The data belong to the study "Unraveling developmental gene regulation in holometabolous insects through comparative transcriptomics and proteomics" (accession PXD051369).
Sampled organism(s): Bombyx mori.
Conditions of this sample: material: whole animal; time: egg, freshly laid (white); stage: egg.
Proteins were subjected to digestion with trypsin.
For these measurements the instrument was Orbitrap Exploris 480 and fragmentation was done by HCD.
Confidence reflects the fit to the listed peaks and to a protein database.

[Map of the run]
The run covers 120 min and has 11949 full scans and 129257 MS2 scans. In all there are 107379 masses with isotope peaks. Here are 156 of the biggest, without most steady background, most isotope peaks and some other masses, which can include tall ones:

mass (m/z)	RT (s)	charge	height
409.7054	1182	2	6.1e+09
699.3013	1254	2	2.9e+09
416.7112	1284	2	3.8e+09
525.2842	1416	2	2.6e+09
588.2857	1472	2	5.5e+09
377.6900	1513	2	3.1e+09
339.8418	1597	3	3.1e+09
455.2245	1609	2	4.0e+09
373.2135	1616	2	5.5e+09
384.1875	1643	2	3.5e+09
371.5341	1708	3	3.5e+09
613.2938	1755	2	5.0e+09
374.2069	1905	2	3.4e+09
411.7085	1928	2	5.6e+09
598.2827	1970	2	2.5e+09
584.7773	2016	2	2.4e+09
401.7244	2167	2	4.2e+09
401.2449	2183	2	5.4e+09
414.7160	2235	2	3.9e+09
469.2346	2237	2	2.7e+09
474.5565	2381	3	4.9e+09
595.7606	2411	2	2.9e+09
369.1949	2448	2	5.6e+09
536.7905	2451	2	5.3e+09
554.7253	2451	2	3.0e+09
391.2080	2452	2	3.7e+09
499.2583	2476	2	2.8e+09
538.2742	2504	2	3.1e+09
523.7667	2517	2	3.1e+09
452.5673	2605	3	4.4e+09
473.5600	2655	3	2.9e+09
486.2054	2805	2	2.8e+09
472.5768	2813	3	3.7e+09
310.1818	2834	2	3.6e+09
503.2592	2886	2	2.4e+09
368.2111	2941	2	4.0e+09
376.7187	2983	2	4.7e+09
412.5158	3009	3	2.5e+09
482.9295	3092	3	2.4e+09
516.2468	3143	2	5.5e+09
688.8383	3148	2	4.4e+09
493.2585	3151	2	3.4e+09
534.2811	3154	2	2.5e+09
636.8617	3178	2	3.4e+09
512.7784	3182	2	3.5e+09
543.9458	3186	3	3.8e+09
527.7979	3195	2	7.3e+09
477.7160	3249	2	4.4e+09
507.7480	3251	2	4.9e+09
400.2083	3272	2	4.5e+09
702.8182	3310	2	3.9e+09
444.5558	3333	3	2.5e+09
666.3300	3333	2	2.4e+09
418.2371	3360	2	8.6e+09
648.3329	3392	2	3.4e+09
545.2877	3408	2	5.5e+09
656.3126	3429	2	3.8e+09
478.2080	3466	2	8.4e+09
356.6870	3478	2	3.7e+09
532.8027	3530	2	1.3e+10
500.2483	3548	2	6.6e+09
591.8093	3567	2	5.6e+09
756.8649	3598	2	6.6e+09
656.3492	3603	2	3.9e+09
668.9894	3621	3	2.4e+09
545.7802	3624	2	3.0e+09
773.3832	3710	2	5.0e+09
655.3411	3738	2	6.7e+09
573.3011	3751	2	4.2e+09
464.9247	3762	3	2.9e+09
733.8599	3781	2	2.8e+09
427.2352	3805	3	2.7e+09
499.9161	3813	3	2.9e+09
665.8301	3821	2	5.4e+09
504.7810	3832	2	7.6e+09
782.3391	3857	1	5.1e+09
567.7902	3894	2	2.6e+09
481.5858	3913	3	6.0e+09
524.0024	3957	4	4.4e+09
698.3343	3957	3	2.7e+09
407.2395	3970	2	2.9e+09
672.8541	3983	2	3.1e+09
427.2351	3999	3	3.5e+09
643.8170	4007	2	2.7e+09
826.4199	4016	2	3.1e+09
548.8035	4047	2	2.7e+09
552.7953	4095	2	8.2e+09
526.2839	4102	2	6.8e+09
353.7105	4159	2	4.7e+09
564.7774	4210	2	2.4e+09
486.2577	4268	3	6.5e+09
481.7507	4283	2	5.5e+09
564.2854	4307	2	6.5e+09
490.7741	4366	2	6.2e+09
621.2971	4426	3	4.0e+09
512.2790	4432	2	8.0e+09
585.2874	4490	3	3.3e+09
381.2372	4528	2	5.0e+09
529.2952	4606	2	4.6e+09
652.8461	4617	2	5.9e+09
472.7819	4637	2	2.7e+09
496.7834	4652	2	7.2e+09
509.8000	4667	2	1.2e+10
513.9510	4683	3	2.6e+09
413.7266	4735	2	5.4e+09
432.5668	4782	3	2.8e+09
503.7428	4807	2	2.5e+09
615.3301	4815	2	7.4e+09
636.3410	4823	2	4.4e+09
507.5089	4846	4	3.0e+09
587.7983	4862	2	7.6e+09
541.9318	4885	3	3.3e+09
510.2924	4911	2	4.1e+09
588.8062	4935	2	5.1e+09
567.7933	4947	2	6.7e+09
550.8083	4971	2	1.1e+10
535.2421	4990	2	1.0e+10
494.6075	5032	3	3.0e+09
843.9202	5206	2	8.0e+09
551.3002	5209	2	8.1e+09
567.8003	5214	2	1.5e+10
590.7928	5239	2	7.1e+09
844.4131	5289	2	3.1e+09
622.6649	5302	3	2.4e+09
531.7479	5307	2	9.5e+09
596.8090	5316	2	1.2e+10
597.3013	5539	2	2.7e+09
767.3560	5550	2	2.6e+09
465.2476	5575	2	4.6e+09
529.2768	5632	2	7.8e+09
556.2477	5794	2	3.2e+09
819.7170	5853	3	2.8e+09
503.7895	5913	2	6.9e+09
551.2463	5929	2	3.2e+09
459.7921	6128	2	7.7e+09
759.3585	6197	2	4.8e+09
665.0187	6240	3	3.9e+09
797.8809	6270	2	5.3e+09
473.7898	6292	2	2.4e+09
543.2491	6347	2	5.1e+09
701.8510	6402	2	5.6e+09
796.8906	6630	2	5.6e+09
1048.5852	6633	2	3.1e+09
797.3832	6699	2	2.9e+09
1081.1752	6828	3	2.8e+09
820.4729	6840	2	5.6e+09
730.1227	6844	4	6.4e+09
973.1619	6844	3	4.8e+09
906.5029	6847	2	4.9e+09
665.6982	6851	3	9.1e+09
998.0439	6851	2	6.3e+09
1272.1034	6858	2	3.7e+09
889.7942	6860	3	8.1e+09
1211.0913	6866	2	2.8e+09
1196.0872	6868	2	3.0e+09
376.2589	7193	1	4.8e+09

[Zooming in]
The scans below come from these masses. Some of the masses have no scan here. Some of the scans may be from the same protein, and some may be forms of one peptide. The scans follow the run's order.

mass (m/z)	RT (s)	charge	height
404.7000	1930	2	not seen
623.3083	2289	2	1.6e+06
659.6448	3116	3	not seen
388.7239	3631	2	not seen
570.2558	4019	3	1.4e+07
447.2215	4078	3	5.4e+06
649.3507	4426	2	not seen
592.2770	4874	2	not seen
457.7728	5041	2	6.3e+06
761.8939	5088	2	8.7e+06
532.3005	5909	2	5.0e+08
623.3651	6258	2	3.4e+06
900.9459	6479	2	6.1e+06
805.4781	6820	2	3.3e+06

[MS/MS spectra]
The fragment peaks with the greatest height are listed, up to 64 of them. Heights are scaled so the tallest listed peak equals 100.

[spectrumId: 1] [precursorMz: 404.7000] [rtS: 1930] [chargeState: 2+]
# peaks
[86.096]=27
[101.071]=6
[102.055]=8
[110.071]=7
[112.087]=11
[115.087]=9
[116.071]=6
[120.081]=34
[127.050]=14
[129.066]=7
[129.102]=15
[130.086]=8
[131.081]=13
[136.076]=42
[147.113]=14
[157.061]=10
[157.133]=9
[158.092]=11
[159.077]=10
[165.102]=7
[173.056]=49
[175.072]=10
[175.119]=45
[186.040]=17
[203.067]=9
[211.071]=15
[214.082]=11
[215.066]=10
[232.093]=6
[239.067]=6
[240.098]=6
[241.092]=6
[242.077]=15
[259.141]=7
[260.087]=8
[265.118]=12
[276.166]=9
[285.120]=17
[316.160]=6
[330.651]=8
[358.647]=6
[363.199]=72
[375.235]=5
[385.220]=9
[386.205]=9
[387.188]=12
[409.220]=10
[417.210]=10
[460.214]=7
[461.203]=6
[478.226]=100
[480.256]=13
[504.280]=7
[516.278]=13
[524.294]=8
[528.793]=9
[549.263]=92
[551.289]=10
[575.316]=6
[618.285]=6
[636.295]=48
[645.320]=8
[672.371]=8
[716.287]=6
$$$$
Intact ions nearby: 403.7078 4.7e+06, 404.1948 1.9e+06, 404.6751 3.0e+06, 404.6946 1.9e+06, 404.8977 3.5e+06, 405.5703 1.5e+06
Peak labels: y1 175.12, imm F 120.08, y4 480.26, y1-NH3 158.09, imm R-NH3 112.09, a2 159.08, y3 409.22, y5 551.29, a1 102.06, b3-H2O 240.10
Suggested sequence: EGAAAFSR (confidence 0.90)
Further peaks fit a co-eluting peptide: RLDRPAESLR, 3+, precursor 404.90. Ions: y3 375.24, b3 385.22, y4 504.28, y5 575.32, y6 672.37

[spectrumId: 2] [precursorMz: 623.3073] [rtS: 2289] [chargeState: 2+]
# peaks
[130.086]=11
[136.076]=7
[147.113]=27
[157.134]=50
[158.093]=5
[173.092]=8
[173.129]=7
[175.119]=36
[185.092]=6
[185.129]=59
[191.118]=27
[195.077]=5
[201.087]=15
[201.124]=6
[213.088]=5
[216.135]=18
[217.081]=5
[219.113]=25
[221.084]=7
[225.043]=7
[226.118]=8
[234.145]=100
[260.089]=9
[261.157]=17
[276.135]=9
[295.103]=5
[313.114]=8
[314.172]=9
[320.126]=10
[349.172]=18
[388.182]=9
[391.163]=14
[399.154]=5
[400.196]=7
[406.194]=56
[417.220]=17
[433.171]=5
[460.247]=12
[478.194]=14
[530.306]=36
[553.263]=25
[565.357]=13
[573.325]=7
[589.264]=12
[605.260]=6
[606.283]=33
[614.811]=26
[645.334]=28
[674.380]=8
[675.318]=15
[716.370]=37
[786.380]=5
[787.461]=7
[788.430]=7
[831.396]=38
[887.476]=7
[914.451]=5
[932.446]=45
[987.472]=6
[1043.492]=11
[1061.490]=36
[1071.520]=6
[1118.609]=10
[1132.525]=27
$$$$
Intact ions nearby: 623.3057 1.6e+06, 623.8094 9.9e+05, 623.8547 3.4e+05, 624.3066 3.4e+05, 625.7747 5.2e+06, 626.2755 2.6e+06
Peak labels: b2 185.13, a2 157.13, y8 932.45, y7 831.40, y6 716.37, y4 530.31, y9 1061.49, y1 175.12, y5 645.33, y10 1132.53, y3 417.22, b3 314.17, y3-NH3 400.20, y1-NH3 158.09
Suggested sequence: IAETDADINQR (confidence 0.99)

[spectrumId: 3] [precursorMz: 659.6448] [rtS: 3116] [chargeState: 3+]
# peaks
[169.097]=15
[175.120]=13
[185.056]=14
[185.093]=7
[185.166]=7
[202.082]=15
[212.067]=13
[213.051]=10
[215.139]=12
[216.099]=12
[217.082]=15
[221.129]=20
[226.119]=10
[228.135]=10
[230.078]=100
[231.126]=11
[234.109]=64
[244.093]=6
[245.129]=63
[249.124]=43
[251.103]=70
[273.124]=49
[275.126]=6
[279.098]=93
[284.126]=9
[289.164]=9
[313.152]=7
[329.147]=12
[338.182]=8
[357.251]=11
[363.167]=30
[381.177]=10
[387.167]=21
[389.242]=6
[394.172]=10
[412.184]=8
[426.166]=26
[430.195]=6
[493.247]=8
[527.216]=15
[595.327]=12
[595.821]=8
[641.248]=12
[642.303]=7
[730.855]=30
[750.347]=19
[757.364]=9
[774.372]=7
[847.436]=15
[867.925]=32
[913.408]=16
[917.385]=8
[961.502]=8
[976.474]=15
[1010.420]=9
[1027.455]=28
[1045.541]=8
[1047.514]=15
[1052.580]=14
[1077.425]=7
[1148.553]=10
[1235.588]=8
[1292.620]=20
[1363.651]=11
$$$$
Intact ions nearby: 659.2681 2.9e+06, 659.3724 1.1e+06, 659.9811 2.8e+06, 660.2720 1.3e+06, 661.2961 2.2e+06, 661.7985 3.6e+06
Peak labels: b2 230.08, y14++ 730.86, y12 1292.62, a2 202.08, y7 847.44, y8 976.47, y9 1047.51, b2-H2O 212.07, internal AGS 216.10, b3 329.15, y13 1363.65, internal PAG 226.12, b2-NH3 213.05, y10 1148.55, b4-H2O 412.18, y11 1235.59, internal SPAG 313.15, y15++ 774.37, b4 430.20, y3 389.24
Suggested sequence: DNVTSPAGSTAEGTYHLEK (confidence 0.99)

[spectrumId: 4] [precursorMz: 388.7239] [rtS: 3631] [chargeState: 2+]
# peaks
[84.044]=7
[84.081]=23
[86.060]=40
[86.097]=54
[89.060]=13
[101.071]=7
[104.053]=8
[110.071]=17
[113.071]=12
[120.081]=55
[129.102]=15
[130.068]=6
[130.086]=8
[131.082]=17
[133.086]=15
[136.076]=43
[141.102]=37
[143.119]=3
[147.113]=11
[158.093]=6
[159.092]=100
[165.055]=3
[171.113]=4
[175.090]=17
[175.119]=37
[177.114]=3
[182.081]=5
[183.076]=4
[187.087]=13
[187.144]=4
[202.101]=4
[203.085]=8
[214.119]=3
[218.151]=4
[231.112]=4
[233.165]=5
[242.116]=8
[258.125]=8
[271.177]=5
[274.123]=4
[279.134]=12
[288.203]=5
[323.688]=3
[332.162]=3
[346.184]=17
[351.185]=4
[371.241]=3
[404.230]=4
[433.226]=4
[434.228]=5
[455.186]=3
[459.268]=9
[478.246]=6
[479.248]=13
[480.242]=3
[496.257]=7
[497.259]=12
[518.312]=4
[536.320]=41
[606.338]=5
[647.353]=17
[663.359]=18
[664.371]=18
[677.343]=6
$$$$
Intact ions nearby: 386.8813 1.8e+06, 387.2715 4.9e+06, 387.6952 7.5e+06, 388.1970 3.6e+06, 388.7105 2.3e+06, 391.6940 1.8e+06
Peak labels: imm F 120.08, imm L/I 86.10, y1 175.12, y7 663.36, y4 346.18, y5 459.27, y1-NH3 158.09, y6 606.34, b2 171.11, a2 143.12
Suggested sequence: IGFIGGGR (confidence 0.98)

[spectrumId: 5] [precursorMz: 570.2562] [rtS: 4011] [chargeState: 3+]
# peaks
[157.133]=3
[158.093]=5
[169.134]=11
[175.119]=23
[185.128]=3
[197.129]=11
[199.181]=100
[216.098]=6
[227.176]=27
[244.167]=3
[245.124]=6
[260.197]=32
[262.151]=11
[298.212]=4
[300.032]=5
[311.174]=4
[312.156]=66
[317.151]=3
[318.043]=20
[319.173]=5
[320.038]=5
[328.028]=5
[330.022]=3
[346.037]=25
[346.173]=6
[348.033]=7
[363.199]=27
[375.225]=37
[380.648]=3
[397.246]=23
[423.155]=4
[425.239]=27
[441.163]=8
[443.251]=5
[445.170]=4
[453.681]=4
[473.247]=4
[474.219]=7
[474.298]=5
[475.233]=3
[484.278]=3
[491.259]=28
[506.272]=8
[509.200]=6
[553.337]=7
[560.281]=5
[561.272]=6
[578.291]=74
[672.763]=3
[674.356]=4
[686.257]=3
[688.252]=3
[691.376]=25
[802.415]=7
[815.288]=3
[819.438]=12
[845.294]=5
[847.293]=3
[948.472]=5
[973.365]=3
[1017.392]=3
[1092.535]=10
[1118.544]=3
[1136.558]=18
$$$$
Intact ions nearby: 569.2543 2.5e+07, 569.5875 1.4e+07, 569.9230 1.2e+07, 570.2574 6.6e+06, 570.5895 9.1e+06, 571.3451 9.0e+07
Peak labels: none made
Suggested sequence: not identified

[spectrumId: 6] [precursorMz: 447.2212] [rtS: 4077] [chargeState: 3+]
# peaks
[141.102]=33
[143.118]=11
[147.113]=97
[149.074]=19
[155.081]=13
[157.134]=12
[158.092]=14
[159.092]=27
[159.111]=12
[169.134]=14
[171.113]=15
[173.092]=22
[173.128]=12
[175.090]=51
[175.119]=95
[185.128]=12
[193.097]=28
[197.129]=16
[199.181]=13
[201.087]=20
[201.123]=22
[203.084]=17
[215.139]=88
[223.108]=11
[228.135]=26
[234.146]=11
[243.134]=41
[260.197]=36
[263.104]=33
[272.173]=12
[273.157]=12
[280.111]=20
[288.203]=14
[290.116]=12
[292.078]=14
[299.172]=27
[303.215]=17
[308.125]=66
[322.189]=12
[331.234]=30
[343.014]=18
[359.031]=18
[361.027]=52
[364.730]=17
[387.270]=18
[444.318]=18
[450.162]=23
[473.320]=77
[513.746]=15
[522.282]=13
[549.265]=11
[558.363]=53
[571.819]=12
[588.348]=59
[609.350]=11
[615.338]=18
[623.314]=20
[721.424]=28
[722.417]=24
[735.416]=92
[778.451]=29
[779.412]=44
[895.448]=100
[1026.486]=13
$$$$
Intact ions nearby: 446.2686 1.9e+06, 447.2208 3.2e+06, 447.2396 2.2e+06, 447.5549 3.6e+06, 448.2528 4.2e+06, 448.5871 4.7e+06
Peak labels: y7 895.45, y1 175.12, y6 735.42, a2 215.14, y4 473.32, y5 588.35, b2 243.13, y2 303.22, y8++ 513.75, y1-NH3 158.09, y8 1026.49, y9++ 549.27
Suggested sequence: LEAMC(cam)FDGIKR (confidence 0.99)

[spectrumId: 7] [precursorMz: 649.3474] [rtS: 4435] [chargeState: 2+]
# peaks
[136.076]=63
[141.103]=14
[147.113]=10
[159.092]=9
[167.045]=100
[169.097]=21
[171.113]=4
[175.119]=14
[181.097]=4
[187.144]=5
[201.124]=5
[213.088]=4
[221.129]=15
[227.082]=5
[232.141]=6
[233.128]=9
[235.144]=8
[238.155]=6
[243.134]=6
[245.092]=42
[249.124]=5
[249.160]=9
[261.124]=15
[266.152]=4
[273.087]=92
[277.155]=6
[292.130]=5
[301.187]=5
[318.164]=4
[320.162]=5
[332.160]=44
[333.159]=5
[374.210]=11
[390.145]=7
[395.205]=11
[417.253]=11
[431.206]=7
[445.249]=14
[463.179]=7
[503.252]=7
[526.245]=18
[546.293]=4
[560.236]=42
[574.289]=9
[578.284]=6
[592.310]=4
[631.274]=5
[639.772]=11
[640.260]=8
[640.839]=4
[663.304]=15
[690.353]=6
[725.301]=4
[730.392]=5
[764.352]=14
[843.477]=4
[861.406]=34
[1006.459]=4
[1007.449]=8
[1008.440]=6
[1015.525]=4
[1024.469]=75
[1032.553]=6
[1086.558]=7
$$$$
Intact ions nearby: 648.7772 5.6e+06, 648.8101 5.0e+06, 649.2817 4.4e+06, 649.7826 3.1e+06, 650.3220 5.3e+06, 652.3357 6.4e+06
Peak labels: y1 175.12, y9 1086.56, y6 730.39, y7 843.48, y10++ 592.31
Suggested sequence: LPDQLQNLAER with an M+1 precursor (confidence 0.45)

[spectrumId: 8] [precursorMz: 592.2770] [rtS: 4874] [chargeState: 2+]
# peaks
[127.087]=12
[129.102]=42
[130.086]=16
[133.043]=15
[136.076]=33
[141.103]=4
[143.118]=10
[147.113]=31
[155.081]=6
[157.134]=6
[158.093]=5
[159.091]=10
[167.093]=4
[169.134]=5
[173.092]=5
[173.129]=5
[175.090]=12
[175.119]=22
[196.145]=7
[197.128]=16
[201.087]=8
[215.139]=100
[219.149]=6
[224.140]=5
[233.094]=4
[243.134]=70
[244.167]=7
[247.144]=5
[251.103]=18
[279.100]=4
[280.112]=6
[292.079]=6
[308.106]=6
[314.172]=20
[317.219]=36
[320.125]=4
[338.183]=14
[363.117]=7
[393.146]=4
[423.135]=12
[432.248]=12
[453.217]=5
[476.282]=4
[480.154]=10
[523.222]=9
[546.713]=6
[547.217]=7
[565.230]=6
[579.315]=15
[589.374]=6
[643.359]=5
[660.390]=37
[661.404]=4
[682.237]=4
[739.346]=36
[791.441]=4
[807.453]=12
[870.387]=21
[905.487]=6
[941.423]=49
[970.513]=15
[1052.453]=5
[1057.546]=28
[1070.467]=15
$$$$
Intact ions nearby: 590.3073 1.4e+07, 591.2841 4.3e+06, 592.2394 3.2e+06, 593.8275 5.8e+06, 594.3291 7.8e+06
Relative to scan 6, this peptide measures about 156.10 Da lighter. Recurring here: scan 6's b2. Shifted by that mass: scan 6's y2 to 147.11 (y1 here), y4 to 317.22 (y3 here), y5 to 432.25 (y4 here), y6 to 579.32 (y5 here), y7 to 739.35 (y6 here).
Peak labels: a2 215.14, b2 243.13, y8 941.42, y1-H2O 129.10, y6 739.35, y3 317.22, y1 147.11, y7 870.39, b3 314.17, y1-NH3 130.09, y5 579.32, y9 1070.47, imm C(cam) 133.04, internal C(cam)FD 423.14, y4 432.25, internal C(cam)FDG 480.15, internal EA 201.09, internal AMC(cam) 363.12, internal MC(cam) 292.08, internal C(cam)F 308.11, internal C(cam)F-CO 280.11, y9-H2O 1052.45, internal EA-CO 173.09, internal FDG 320.13
Suggested sequence: LEAMC(cam)FDGIK (confidence 0.99)

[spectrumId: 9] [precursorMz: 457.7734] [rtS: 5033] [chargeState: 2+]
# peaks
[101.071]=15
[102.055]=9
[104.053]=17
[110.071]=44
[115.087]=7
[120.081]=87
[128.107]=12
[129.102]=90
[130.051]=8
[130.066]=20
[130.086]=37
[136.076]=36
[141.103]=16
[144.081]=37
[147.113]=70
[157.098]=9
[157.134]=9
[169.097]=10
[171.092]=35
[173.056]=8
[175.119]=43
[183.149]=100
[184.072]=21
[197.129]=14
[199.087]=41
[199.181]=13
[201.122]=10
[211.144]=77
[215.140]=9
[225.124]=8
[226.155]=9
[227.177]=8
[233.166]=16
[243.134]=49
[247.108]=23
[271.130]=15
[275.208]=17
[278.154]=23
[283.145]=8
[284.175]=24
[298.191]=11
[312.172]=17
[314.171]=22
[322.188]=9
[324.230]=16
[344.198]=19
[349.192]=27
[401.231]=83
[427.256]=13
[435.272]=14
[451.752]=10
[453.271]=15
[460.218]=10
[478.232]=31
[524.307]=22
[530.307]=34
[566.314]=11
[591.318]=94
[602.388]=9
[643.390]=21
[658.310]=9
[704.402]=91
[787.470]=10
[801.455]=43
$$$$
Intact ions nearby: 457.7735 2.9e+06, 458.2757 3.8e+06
Peak labels: a2 183.15, y5 591.32, y6 704.40, y1-H2O 129.10, y7++ 401.23, b2 211.14, y1 147.11, internal IE 243.13, y7 801.46, y1-NH3 130.09, y4 478.23, y3 349.19, y2 278.15, internal PLIEA 524.31, internal IEA 314.17, imm M 104.05, b3 324.23, internal PLIE 453.27, internal LI-CO 199.18, internal LIEA 427.26, imm E 102.06, internal IE-CO 215.14, internal LI 227.18, internal IE-H2O 225.12
Suggested sequence: LPLIEAMK (confidence 0.99)

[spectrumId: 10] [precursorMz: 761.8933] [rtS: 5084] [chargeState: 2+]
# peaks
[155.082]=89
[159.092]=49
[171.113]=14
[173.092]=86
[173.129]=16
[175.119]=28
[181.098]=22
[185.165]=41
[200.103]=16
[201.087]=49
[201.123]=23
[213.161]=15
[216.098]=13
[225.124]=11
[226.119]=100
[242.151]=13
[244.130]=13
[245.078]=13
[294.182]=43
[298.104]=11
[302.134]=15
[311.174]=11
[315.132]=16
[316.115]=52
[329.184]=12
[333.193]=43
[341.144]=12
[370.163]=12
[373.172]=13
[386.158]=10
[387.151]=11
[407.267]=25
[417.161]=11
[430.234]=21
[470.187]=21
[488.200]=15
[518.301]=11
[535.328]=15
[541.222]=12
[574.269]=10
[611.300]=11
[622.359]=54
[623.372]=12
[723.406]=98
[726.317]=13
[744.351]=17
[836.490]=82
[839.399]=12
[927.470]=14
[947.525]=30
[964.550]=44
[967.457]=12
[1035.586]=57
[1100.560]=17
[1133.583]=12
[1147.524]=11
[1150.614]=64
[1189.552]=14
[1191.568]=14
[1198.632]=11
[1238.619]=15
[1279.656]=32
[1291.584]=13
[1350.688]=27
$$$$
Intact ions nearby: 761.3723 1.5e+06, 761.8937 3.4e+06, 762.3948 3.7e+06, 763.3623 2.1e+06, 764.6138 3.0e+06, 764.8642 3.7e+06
Peak labels: b3-H2O 226.12, y6 723.41, b2-H2O 155.08, b2 173.09, y7 836.49, y10 1150.61, y9 1035.59, y5 622.36, internal AED 316.12, internal AE 201.09, y8 964.55, y2 294.18, y11 1279.66, y8-NH3 947.53, y12 1350.69, y3 407.27, b5-H2O 470.19, internal QLTS 430.23, internal DAQ 315.13, internal AQ 200.10, internal TAE 302.13, y4 535.33, b5 488.20, b3 244.13, b4 373.17, internal QL 242.15, internal SQ 216.10, internal ED 245.08, y10-NH3 1133.58, internal SQL 329.18, b6-H2O 541.22, internal TAED 417.16, internal SQL-H2O 311.17, y9++ 518.30, internal AED-H2O 298.10, internal AEDA 387.15
Suggested sequence: ATAEDAQLTSQLFK (confidence 0.99)

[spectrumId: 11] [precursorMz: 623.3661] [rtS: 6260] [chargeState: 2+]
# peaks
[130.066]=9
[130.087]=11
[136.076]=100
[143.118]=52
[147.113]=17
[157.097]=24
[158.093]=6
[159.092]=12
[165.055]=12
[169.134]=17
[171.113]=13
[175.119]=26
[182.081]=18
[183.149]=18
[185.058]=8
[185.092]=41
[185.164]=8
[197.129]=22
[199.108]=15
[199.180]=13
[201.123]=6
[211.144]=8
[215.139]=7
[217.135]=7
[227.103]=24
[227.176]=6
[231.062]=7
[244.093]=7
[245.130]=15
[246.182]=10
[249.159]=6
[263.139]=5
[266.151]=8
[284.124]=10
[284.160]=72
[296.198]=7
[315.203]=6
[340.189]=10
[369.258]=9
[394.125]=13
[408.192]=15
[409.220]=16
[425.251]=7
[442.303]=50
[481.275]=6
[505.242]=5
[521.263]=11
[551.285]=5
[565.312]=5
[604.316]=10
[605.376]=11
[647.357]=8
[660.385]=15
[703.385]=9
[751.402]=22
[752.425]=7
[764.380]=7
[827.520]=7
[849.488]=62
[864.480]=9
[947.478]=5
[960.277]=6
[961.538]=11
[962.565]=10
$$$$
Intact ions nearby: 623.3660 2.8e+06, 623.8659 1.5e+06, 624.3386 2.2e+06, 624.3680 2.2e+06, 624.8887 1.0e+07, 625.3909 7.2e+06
Peak labels: imm Y 136.08, b3 284.16, y7 849.49, y4 442.30, b2 185.09, a2 157.10, internal PV 197.13, internal IP-CO 183.15, internal PV-CO 169.13, y1 147.11, internal PF 245.13, internal PFY 408.19, y1-NH3 130.09, y8 962.57, internal PFYPV 604.32, y2 246.18, internal PFYPVV 703.39, b3-H2O 266.15, internal IP 211.14, internal PVV 296.20, y7++ 425.25, internal PF-CO 217.14, internal PFYP 505.24
Suggested sequence: SPVIPFYPVVK (confidence 0.99)
Further peaks fit a co-eluting peptide: GIDPLSLDAFAK, 2+, precursor 623.84. Ions: b2 171.11, y5 551.29, y7 751.40, y8 864.48, y9 961.54

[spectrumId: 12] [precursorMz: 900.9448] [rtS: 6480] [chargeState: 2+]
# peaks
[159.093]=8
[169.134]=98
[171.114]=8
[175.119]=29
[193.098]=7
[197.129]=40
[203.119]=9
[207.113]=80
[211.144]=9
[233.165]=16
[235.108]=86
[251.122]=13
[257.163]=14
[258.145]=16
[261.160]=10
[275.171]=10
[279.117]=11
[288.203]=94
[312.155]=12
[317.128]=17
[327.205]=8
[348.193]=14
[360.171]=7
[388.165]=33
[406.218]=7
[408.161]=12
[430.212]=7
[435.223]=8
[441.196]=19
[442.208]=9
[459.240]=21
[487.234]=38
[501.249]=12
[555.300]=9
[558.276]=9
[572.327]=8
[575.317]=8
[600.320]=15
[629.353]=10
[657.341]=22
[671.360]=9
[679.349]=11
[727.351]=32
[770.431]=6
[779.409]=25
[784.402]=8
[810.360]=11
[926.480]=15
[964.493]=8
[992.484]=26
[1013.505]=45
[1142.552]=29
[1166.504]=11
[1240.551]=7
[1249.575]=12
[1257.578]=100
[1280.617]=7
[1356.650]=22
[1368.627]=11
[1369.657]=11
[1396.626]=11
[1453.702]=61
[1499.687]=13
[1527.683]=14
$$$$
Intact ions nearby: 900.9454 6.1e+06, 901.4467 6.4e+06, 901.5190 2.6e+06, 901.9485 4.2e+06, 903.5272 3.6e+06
Peak labels: b12 1453.70, y3 348.19, a2 251.12, b3 408.16, b2 279.12, y4 435.22
Suggested sequence: FMEIQQAYEILSNSK (confidence 0.50)

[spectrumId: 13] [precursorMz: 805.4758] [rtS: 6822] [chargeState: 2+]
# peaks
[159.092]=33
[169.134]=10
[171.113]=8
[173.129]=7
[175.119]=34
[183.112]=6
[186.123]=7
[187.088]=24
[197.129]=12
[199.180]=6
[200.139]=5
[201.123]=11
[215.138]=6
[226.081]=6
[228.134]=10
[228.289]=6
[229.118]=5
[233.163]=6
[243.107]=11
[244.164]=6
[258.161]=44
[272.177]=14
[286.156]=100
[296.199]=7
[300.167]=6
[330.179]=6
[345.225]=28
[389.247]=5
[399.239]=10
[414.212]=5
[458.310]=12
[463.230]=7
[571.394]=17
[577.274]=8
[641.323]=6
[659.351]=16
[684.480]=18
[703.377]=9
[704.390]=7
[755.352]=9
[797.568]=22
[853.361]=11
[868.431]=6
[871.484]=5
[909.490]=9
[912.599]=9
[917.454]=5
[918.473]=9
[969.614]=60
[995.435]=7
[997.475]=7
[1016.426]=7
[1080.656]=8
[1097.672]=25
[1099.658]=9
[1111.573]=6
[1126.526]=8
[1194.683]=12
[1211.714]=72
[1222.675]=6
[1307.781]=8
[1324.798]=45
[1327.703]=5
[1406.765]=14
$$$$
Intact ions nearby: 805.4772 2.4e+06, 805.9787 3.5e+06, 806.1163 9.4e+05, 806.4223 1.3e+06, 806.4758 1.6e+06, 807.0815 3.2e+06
Peak labels: b2 286.16, y11 1211.71, y9 969.61, y12 1324.80, a2 258.16, y1 175.12, imm W 159.09, y3 345.23, y10 1097.67, y7 797.57, y6 684.48, y5 571.39, y11-NH3 1194.68, y4 458.31, internal NQ 243.11, internal DI-CO 201.12, internal IN 228.13, b3 399.24, y8 912.60, y12-NH3 1307.78, internal IG 171.11, internal WIN 414.21, internal DI 229.12, internal IN-CO 200.14
Suggested sequence: VWINQGDIILIGLR (confidence 0.99)

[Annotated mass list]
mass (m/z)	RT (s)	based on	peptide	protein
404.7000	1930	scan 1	EGAAAFSR	Pyrroline-5-carboxylate reductase (A0A8R2ALA7)
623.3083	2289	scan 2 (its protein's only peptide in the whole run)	IAETDADINQR	17S U2 SnRNP complex component HTATSF1 (A0A8R2AFY2) (rests on one peptide)
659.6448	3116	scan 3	DNVTSPAGSTAEGTYHLEK	Pyrroline-5-carboxylate reductase (A0A8R2ALA7)
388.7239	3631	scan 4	IGFIGGGR	Pyrroline-5-carboxylate reductase (A0A8R2ALA7)
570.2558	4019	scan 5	unknown	-
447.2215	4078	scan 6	LEAMC(cam)FDGIKR	Eukaryotic translation initiation factor 4C (Q2F5R9)
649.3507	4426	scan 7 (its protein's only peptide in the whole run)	LPDQLQNLAER with an M+1 precursor (only a guess)	Rap guanine nucleotide exchange factor 2 (A0A8R2AS52), if the peptide is right (rests on one peptide)
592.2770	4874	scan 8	LEAMC(cam)FDGIK	Eukaryotic translation initiation factor 4C (Q2F5R9)
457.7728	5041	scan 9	LPLIEAMK	Pyrroline-5-carboxylate reductase (A0A8R2ALA7)
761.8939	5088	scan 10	ATAEDAQLTSQLFK	Pyrroline-5-carboxylate reductase (A0A8R2ALA7)
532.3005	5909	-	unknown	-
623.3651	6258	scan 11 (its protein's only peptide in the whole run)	SPVIPFYPVVK	Rap guanine nucleotide exchange factor 2 (A0A8R2AS52) (rests on one peptide)
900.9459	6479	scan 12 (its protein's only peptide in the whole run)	FMEIQQAYEILSNSK (only a guess)	DnaJ homolog subfamily C member 22 (H6VTQ8), if the peptide is right (rests on one peptide)
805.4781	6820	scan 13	VWINQGDIILIGLR	Eukaryotic translation initiation factor 4C (Q2F5R9)

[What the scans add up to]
- Scans 1, 3, 4, 9 and 10: 5 peptides of Pyrroline-5-carboxylate reductase (A0A8R2ALA7). These scans cover residues 4-19, 137-144, 148-161 and 235-253 of its 280 residues.
- Scans 6, 8 and 13: 3 peptides of Eukaryotic translation initiation factor 4C (100101157, Q2F5R9). These scans cover residues 47-57 and 69-82 of its 145 residues.